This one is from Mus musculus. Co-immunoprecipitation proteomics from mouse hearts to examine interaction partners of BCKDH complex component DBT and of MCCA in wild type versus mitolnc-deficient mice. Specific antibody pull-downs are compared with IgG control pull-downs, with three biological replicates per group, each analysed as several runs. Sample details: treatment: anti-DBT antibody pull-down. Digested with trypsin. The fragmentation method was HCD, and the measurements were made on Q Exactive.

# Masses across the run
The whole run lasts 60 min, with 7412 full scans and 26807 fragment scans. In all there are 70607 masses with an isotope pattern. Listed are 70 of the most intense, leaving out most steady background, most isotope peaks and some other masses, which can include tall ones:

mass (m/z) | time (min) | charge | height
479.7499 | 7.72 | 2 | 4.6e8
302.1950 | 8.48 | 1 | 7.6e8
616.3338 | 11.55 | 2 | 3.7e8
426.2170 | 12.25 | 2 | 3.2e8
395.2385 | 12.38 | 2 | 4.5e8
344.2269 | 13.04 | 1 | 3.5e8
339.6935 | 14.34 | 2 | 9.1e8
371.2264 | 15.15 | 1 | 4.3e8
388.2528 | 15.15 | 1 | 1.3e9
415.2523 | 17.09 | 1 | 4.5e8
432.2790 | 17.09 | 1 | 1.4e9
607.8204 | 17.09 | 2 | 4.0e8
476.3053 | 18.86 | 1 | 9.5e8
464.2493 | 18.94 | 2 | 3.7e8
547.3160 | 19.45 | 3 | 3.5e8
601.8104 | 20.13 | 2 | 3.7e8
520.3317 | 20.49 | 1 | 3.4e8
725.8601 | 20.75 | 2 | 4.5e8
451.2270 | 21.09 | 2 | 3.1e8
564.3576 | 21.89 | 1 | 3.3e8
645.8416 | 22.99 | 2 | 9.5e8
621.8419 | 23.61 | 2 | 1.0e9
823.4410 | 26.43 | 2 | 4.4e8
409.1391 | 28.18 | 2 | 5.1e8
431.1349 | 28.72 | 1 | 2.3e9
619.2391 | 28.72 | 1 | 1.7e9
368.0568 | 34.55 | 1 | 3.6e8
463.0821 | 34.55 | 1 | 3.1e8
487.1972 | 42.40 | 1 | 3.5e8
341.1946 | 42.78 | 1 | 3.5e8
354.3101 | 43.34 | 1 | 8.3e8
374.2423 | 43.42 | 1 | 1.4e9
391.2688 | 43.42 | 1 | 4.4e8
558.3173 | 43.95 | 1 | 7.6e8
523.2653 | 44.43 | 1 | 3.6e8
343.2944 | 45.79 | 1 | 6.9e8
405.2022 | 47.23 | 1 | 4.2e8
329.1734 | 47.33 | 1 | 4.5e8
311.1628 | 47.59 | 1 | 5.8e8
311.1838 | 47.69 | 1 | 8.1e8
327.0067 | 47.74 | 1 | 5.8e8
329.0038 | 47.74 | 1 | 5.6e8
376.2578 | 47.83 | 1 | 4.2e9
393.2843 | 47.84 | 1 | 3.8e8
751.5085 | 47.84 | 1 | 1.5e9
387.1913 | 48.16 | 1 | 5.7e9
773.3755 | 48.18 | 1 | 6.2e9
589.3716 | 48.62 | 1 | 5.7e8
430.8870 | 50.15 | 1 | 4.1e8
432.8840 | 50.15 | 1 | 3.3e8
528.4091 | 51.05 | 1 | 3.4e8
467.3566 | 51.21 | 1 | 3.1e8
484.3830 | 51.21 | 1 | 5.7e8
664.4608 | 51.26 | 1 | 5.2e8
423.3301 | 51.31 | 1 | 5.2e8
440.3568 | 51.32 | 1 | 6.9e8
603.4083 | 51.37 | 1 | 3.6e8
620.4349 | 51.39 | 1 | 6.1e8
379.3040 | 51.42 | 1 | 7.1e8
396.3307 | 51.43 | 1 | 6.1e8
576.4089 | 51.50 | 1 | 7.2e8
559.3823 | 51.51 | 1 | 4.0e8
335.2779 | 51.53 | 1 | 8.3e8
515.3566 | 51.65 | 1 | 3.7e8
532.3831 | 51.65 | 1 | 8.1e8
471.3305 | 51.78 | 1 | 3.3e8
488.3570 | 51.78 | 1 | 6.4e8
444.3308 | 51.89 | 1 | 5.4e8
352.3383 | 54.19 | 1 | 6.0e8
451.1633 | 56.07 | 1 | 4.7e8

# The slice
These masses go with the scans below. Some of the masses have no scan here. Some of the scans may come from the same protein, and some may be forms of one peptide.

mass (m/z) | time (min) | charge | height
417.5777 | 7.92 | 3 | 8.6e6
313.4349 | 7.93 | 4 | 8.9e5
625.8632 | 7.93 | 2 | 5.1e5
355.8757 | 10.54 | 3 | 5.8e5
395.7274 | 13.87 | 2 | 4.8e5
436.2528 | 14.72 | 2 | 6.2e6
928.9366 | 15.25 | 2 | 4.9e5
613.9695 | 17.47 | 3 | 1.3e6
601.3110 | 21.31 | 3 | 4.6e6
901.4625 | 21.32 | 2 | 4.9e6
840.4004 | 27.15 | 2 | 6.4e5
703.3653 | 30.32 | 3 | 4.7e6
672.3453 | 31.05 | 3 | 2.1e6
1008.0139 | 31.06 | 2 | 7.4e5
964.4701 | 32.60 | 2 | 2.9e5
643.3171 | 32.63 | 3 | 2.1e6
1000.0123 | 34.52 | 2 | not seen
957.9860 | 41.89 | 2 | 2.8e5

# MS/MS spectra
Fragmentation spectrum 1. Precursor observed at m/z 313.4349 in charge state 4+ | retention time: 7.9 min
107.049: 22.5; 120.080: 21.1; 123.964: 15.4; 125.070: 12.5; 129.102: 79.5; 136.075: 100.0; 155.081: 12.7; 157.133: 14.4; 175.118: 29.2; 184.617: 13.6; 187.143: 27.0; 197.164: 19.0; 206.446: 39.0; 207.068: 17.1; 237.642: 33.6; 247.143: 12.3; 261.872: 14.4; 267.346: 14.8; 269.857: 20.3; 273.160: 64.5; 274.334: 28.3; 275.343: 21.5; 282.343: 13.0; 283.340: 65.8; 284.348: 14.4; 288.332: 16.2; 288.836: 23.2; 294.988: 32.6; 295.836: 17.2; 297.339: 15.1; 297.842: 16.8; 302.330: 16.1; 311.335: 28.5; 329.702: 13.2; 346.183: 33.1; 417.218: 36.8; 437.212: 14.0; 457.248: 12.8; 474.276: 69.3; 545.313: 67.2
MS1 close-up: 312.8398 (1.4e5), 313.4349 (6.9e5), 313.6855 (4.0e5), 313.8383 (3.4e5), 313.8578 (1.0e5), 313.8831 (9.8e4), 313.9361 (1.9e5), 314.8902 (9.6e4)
Shortlist: {"KIYSTLAGNRK": "90%"}
Source protein: Electrogenic aspartate/glutamate antiporter SLC25A13, mitochondrial (Slc25a13, Q9QXX4)
Peak labels: 136.075 is imm Y; 129.102 is y1-H2O; 474.276 is y4; 545.313 is y5; 273.160 is y5 2+; 237.642 is y4 2+; 329.702 is y6 2+; 457.248 is y4-NH3

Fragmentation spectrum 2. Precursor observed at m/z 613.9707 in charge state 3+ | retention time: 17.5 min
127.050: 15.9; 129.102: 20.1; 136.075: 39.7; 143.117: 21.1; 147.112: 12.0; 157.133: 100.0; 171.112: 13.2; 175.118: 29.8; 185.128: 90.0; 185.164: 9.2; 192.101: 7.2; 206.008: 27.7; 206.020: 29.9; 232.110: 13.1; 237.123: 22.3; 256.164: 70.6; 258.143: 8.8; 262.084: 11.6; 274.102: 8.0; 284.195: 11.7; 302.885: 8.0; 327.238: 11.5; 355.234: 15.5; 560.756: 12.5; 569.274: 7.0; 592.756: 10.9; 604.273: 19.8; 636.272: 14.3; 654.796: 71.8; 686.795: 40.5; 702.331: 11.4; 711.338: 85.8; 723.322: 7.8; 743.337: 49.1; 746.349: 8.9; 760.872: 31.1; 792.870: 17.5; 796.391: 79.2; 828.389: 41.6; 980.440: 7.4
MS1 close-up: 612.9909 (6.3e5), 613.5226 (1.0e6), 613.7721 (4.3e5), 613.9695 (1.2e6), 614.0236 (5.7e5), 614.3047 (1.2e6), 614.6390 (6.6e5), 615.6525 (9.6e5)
Shortlist: {"AIAVLTSGGDAQGM[+15.9949]NAAVR and a sodium ion in place of a proton (+21.982 Da), position not fixed by the fragments": "40%"}
Source protein: ATP-dependent 6-phosphofructokinase, muscle type (Pfkm, P47857), if the peptide is right
Peak labels: 157.133 is a2; 185.128 is b2; 711.338 is y15-CH4SO 2+; 796.391 is y17-CH4SO 2+; 654.796 is y14-CH4SO 2+; 256.164 is b3; 743.337 is y15 2+; 828.389 is y17 2+; 686.795 is y14 2+; 760.872 is y16-CH4SO 2+; 175.118 is y1; 143.117 is internal AV-CO; 604.273 is y13-CH4SO 2+; 792.870 is y16 2+; 355.234 is b4; 636.272 is y13 2+; 171.112 is internal AV; 560.756 is y12-CH4SO 2+; 284.195 is internal IAV; 262.084 is internal M[+15.9949]N; 327.238 is a4; 592.756 is y12 2+

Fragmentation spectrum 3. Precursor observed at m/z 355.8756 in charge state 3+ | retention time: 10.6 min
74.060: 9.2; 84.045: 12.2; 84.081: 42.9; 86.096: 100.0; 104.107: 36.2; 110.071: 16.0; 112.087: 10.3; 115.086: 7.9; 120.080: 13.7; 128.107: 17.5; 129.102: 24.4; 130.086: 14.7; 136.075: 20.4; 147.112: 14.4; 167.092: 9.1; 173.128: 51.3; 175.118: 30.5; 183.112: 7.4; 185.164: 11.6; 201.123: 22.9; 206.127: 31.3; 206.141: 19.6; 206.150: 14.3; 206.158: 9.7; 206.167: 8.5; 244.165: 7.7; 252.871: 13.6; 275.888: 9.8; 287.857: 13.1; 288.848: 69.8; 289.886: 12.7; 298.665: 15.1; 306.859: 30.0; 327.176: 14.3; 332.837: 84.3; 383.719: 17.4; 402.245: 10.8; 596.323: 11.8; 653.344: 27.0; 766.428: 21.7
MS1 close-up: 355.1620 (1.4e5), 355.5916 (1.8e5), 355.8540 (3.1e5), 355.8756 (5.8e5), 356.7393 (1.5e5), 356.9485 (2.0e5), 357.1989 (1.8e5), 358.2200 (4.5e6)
Shortlist: {"VTVLGH[+57.0215]VQR": "90%"}
Source protein: ATP-dependent 6-phosphofructokinase, muscle type (Pfkm, P47857) (or a close relative)
Peak labels: 86.096 is imm L/I; 173.128 is a2; 175.118 is y1; 653.344 is y5; 201.123 is b2; 766.428 is y6; 383.719 is y6 2+; 110.071 is imm H; 298.665 is y4 2+; 327.176 is y5 2+; 84.045 is imm Q-NH3; 596.323 is y4; 402.245 is y3; 112.087 is imm R-NH3; 74.060 is imm T; 183.112 is b2-H2O

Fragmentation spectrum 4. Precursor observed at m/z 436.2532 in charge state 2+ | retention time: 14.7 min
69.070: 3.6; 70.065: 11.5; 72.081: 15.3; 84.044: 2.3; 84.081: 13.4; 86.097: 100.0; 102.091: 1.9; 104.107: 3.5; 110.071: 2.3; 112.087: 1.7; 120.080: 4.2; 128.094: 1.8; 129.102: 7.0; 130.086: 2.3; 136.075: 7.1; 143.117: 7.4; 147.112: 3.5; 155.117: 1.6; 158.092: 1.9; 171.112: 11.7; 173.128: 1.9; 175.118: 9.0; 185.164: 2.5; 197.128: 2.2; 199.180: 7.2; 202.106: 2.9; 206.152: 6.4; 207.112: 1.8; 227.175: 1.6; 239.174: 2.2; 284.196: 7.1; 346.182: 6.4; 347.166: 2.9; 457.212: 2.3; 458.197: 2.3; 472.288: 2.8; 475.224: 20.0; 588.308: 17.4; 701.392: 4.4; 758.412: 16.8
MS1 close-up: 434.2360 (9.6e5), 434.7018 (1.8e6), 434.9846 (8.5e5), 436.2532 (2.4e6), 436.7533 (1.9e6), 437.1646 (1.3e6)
Shortlist: {"AVIIEGNR": "99%"}
Source protein: Ankyrin repeat domain-containing protein 27 (Ankrd27, C4TGC3)
Peak labels: 86.097 is imm L/I; 475.224 is y4; 588.308 is y5; 72.081 is imm V; 171.112 is b2; 175.118 is y1; 143.117 is a2; 199.180 is internal II-CO; 284.196 is b3; 346.182 is y3; 701.392 is y6; 458.197 is y4-NH3; 84.044 is imm E-H2O; 457.212 is y4-H2O; 158.092 is y1-NH3; 112.087 is imm R-NH3; 227.175 is internal II

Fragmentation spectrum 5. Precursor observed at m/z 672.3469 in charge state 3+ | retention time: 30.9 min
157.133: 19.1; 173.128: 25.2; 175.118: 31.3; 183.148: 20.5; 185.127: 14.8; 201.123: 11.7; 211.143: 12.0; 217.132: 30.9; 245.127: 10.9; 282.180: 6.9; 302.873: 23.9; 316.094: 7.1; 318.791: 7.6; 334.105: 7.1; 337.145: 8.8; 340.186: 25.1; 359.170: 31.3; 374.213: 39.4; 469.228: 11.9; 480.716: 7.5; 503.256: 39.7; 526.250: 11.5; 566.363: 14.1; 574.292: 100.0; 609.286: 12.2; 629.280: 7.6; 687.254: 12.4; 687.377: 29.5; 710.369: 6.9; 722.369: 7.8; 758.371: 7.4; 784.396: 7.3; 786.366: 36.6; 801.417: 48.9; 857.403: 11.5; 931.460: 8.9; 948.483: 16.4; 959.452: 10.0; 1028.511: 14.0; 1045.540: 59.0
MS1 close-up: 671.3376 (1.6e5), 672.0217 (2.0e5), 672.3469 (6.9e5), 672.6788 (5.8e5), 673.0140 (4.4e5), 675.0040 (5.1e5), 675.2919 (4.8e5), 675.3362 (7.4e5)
Shortlist: {"IAPLEEGM[+15.9949]LPFNLAEAQR": "99%"}
Source protein: Electrogenic aspartate/glutamate antiporter SLC25A13, mitochondrial (Slc25a13, Q9QXX4)
Peak labels: 574.292 is y5; 1045.540 is y9; 801.417 is y7; 503.256 is y4; 374.213 is y3; 175.118 is y1; 359.170 is internal PFN; 217.132 is internal PF-CO; 687.377 is y6; 340.186 is internal PLE; 183.148 is internal PL-CO; 157.133 is a2; 948.483 is y8; 185.127 is b2; 1028.511 is y9-NH3; 211.143 is internal PL; 469.228 is internal PLEE; 526.250 is internal PLEEG; 857.403 is b8; 245.127 is internal PF; 931.460 is y8-NH3; 784.396 is y7-NH3; 316.094 is internal EGM[+15.9949]-H2O; 334.105 is internal EGM[+15.9949]; 710.369 is b7; 282.180 is b3

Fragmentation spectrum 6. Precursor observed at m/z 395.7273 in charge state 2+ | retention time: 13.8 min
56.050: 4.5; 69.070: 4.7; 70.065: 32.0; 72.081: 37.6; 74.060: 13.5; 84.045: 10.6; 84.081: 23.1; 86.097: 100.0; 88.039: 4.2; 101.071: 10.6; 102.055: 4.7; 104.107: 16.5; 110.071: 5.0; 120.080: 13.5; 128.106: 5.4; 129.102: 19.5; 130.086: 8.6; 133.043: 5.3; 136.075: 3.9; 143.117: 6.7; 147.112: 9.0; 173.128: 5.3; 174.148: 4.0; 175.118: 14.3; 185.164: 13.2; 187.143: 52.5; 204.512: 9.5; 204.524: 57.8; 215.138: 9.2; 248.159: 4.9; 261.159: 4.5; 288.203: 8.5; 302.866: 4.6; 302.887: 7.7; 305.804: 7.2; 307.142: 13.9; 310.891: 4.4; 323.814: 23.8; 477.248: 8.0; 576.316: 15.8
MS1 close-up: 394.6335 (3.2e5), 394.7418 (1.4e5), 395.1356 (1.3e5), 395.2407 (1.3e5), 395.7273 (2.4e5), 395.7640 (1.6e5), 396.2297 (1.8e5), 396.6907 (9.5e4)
Shortlist: {"TLVGLC[+57.0215]K": "95%"}
Source protein: Protein unc-45 homolog B (Unc45b, Q8CGY6)
Peak labels: 86.097 is imm L/I; 187.143 is a2; 72.081 is imm V; 84.081 is imm K-NH3; 129.102 is y1-H2O; 576.316 is y5; 307.142 is y2; 74.060 is a1; 215.138 is b2; 147.112 is y1; 130.086 is y1-NH3; 477.248 is y4; 133.043 is imm C(cam)

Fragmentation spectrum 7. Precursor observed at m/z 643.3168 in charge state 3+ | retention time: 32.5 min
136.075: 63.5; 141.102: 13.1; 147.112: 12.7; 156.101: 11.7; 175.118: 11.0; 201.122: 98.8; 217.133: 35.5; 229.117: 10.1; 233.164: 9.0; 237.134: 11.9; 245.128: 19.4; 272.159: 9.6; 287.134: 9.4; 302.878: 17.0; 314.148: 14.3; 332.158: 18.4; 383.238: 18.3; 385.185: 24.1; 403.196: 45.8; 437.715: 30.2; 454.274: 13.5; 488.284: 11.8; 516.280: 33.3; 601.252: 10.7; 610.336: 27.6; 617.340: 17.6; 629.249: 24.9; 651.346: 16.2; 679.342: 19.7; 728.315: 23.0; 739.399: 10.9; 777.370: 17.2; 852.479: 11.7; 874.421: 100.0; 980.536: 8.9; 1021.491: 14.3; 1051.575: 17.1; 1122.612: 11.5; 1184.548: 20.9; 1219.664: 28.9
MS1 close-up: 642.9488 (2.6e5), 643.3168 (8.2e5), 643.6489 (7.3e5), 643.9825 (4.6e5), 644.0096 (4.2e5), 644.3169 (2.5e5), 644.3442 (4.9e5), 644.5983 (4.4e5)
Shortlist: {"DIPFSAIYFPC[+57.0215]YAHVK": "99%"}
Source protein: Electrogenic aspartate/glutamate antiporter SLC25A13, mitochondrial (Slc25a13, Q9QXX4)
Peak labels: 874.421 is y7; 201.122 is a2; 136.075 is imm Y; 403.196 is internal PFSA; 217.133 is internal PF-CO; 516.280 is internal PFSAI; 437.715 is y7 2+; 629.249 is internal PC[+57.0215]YAH; 728.315 is internal PC[+57.0215]YAHV; 1184.548 is y9; 679.342 is internal PFSAIY; 245.128 is internal PF; 332.158 is internal PFS; 383.238 is y3; 617.340 is y5; 777.370 is y6; 1021.491 is y8; 314.148 is internal PFS-H2O; 454.274 is y4; 147.112 is y1; 237.134 is internal HV; 229.117 is b2; 272.159 is internal SAI

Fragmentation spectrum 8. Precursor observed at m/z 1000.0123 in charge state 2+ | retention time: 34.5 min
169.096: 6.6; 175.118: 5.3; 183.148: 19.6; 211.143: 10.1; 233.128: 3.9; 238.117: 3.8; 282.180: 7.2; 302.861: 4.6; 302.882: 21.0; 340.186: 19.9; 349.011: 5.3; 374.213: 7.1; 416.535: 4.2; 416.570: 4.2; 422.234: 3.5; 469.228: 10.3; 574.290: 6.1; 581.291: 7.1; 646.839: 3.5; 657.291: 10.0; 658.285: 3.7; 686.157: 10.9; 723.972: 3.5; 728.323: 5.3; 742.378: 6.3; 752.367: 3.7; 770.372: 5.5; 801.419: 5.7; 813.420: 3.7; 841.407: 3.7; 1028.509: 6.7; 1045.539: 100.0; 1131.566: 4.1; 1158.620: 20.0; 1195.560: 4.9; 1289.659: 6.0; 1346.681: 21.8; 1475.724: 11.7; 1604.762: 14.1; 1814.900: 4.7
Relative to scan 5, this peptide measures about 16.01 Da lighter. The peaks in common include scan 5's b3, y1, y3, y5, y7 and y9. Moved by the same mass: scan 5's b8 to 841.407.
Shortlist: {"IAPLEEGMLPFNLAEAQR": "99%"}
Source protein: Electrogenic aspartate/glutamate antiporter SLC25A13, mitochondrial (Slc25a13, Q9QXX4)
Peak labels: 1045.539 is y9; 1346.681 is y12; 1158.620 is y10; 340.186 is internal PLE; 183.148 is internal PL-CO; 1604.762 is y14; 1475.724 is y13; 469.228 is internal PLEE; 211.143 is internal PL; 657.291 is internal PLEEGM; 282.180 is b3; 374.213 is y3; 1028.509 is y9-NH3; 169.096 is internal AP; 574.290 is y5; 1289.659 is y11; 801.419 is y7; 175.118 is y1; 1814.900 is y16; 841.407 is b8

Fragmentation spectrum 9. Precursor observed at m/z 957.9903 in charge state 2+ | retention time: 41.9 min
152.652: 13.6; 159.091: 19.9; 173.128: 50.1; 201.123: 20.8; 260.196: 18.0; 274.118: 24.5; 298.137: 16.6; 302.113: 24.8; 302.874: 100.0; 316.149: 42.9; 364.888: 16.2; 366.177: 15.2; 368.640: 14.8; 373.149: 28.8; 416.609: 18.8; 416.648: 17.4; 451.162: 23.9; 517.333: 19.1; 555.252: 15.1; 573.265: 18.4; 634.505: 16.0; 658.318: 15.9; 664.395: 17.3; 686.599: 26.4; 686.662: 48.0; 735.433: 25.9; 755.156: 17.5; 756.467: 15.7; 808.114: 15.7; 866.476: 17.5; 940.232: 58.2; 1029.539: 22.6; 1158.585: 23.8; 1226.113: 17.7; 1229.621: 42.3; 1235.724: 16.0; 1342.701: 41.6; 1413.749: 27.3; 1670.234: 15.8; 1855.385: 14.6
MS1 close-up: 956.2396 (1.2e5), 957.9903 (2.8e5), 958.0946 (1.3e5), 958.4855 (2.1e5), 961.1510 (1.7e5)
Shortlist: {"TVDWALAEYMAFGSLLK": "90%"}
Source protein: 2-oxoglutarate dehydrogenase complex component E1 (Ogdh, Q60597)
Peak labels: 173.128 is a2; 316.149 is b3; 1229.621 is y11; 1342.701 is y12; 373.149 is internal DWA; 1413.749 is y13; 735.433 is y7; 302.113 is internal DW; 274.118 is internal DW-CO; 1158.585 is y10; 1029.539 is y9; 201.123 is b2; 159.091 is imm W; 517.333 is y5; 573.265 is b5; 260.196 is y2; 866.476 is y8; 664.395 is y6; 298.137 is b3-H2O; 555.252 is b5-H2O

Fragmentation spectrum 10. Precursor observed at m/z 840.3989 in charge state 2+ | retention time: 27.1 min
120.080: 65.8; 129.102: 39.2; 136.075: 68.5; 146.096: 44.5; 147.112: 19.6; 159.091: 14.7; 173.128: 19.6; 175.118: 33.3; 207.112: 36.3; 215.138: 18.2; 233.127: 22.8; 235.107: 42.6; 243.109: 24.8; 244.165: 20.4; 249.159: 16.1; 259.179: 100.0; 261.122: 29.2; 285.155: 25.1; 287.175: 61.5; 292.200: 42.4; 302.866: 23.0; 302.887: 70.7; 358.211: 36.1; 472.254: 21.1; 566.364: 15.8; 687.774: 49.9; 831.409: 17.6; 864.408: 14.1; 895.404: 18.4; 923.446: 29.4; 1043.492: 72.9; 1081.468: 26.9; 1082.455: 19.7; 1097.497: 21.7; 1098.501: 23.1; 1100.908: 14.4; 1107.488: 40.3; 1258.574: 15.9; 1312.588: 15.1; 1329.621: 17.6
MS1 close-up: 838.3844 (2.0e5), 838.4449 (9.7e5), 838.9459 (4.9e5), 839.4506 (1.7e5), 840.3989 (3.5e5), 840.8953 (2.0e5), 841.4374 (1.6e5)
Shortlist: {"[+26.0157]-IFANTPDSGC[+57.0215]VLGM[+15.9949]R": "40%"}
Source protein: ATP-dependent 6-phosphofructokinase, muscle type (Pfkm, P47857), if the peptide is right
Peak labels: 259.179 is a2; 1043.492 is y10-CH4SO; 120.080 is imm F; 287.175 is b2; 1107.488 is y10; 358.211 is b3; 175.118 is y1; 472.254 is b4; 895.404 is y8; 831.409 is y8-CH4SO; 1329.621 is y13-CH4SO; 1258.574 is y12-CH4SO

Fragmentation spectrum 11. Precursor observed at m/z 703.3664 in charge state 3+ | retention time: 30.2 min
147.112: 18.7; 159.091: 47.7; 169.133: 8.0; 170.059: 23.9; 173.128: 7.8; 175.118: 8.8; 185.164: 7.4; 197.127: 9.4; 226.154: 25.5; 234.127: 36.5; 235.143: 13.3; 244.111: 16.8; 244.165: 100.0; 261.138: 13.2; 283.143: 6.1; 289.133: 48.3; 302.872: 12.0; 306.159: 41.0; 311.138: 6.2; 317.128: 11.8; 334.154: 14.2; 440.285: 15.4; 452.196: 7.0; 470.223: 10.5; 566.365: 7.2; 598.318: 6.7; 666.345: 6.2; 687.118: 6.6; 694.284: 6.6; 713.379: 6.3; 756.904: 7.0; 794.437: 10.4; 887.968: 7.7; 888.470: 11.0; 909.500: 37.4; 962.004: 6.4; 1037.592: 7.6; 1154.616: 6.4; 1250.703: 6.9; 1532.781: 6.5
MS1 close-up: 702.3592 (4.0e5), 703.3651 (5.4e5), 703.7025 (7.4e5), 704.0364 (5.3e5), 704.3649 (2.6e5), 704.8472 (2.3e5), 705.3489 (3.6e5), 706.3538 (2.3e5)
Shortlist: {"WFYVDFGGVKPVGSEPVPK": "99%"}
Source protein: Electrogenic aspartate/glutamate antiporter SLC25A13, mitochondrial (Slc25a13, Q9QXX4)
Peak labels: 244.165 is y2; 159.091 is imm W; 306.159 is a2; 909.500 is y9; 226.154 is y2-H2O; 147.112 is y1; 440.285 is y4; 334.154 is b2; 888.470 is y17 2+ isotope; 470.223 is internal PVGSE; 794.437 is y8-H2O; 197.127 is internal PV; 169.133 is internal PV-CO; 887.968 is y17 2+; 1037.592 is y10; 756.904 is y15 2+; 1250.703 is y13; 713.379 is y7; 311.138 is internal FY; 283.143 is internal FY-CO

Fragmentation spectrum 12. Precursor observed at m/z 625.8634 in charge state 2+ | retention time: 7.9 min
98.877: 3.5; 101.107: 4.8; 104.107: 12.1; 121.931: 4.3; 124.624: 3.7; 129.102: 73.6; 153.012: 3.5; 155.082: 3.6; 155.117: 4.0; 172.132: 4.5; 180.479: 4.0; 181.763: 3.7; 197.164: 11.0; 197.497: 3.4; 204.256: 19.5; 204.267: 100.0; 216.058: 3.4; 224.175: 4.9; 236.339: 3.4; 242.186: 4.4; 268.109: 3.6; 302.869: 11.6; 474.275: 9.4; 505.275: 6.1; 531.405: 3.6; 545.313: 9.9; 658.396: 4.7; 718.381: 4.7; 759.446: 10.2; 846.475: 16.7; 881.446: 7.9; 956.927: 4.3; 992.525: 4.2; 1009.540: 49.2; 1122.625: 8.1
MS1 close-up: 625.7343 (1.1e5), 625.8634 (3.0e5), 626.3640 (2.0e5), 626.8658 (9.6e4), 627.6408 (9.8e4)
Shortlist: {"KIYSTLAGNRK": "99%"}
Source protein: Electrogenic aspartate/glutamate antiporter SLC25A13, mitochondrial (Slc25a13, Q9QXX4)
Peak labels: 129.102 is y1-H2O; 1009.540 is y9; 846.475 is y8; 759.446 is y7; 545.313 is y5; 474.275 is y4; 1122.625 is y10; 505.275 is y9 2+; 224.175 is b2-H2O; 101.107 is a1; 658.396 is y6; 242.186 is b2; 992.525 is y9-NH3

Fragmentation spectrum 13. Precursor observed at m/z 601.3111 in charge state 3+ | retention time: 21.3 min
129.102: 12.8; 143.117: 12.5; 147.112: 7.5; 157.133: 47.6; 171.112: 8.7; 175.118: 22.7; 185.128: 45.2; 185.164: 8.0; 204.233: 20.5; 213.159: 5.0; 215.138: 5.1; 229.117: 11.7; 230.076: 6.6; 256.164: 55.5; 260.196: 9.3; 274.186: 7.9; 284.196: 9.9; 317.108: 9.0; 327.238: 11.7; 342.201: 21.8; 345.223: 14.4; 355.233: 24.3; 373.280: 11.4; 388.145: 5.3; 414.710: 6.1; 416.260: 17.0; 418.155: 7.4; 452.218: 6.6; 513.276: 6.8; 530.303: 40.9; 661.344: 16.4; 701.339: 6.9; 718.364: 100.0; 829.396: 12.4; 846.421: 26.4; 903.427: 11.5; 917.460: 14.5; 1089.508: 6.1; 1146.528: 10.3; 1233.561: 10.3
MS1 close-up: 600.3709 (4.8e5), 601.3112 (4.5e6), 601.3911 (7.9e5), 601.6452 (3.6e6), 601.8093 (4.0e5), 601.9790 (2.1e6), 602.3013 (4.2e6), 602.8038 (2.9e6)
Shortlist: {"AIAVLTSGGDAQGMNAAVR": "99%"}
Source protein: ATP-dependent 6-phosphofructokinase, muscle type (Pfkm, P47857)
Peak labels: 718.364 is y7; 256.164 is b3; 157.133 is a2; 185.128 is b2; 530.303 is y5; 846.421 is y8; 355.233 is b4; 175.118 is y1; 416.260 is y4; 661.344 is y6; 917.460 is y9; 345.223 is y3; 143.117 is internal AV-CO; 829.396 is y8-NH3; 327.238 is a4; 1233.561 is y13; 1146.528 is y12; 284.196 is internal IAV; 317.108 is internal SGGD; 171.112 is internal AV; 185.164 is internal VL-CO; 274.186 is y2; 701.339 is y7-NH3; 513.276 is y5-NH3; 230.076 is internal GGD; 1089.508 is y11; 215.138 is internal LT; 213.159 is internal VL

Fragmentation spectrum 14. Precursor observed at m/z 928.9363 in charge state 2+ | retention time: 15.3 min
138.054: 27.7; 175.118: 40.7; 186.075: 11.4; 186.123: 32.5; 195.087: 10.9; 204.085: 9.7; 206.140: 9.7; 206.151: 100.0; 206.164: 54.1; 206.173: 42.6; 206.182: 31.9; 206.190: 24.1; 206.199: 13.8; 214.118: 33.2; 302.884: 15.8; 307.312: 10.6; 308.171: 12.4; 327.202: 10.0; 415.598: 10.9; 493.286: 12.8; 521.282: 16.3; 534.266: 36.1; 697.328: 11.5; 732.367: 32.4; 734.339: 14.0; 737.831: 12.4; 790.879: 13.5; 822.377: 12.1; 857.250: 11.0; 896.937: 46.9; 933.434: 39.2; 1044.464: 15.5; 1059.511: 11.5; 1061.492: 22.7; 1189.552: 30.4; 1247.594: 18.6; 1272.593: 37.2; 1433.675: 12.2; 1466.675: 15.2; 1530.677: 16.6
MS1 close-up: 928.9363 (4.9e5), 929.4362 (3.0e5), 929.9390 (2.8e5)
Shortlist: {"NVLGHM[+15.9949]QQGGSPTPFDR": "99%"}
Source protein: ATP-dependent 6-phosphofructokinase, muscle type (Pfkm, P47857)
Peak labels: 896.937 is prec-CH4SO 2+; 175.118 is y1; 933.434 is y9; 1272.593 is y12-CH4SO; 534.266 is y4; 214.118 is b2; 186.123 is a2; 732.367 is y6; 1189.552 is y11; 1061.492 is y10; 1530.677 is y14; 521.282 is b5; 1044.464 is y10-NH3; 1466.675 is y14-CH4SO; 493.286 is a5; 308.171 is internal LGH; 822.377 is y15 2+; 327.202 is b3

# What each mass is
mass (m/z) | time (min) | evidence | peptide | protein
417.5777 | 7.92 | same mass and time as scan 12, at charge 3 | KIYSTLAGNRK | Slc25a13
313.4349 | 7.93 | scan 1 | KIYSTLAGNRK | Slc25a13
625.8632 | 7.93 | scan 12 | KIYSTLAGNRK | Slc25a13
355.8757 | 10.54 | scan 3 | VTVLGH[+57.0215]VQR | Pfkm (or a close relative)
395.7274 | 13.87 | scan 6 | TLVGLC[+57.0215]K | Unc45b
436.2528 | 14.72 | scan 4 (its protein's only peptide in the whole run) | AVIIEGNR | Ankrd27 (rests on one peptide)
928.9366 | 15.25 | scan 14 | NVLGHM[+15.9949]QQGGSPTPFDR | Pfkm
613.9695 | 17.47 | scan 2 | AIAVLTSGGDAQGM[+15.9949]NAAVR and a sodium ion in place of a proton (+21.982 Da), position not fixed by the fragments (only a guess) | Pfkm, if the peptide is right
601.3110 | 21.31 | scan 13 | AIAVLTSGGDAQGMNAAVR | Pfkm
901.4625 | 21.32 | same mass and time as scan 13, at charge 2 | AIAVLTSGGDAQGMNAAVR | Pfkm
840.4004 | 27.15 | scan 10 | [+26.0157]-IFANTPDSGC[+57.0215]VLGM[+15.9949]R (only a guess) | Pfkm, if the peptide is right
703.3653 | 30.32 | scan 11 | WFYVDFGGVKPVGSEPVPK | Slc25a13
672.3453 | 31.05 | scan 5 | IAPLEEGM[+15.9949]LPFNLAEAQR | Slc25a13
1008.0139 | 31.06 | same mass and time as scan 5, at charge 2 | IAPLEEGM[+15.9949]LPFNLAEAQR | Slc25a13
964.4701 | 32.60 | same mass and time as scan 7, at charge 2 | DIPFSAIYFPC[+57.0215]YAHVK | Slc25a13
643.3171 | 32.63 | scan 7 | DIPFSAIYFPC[+57.0215]YAHVK | Slc25a13
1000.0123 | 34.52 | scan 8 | IAPLEEGMLPFNLAEAQR | Slc25a13
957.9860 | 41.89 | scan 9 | TVDWALAEYMAFGSLLK | Ogdh

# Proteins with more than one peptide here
- Scans 1, 5, 7, 8, 11 and 12: 4 peptides of Electrogenic aspartate/glutamate antiporter SLC25A13, mitochondrial (Slc25a13, Q9QXX4). These scans cover residues 235-245, 293-310, 494-509 and 607-625 of its 676 residues.
- Scans 3, 13 and 14: 3 peptides of ATP-dependent 6-phosphofructokinase, muscle type (Pfkm, P47857). These scans cover residues 17-35, 293-301 and 657-673 of its 780 residues. 1 of the peptides could also come from a close relative. Scans 2 and 10 may belong here too.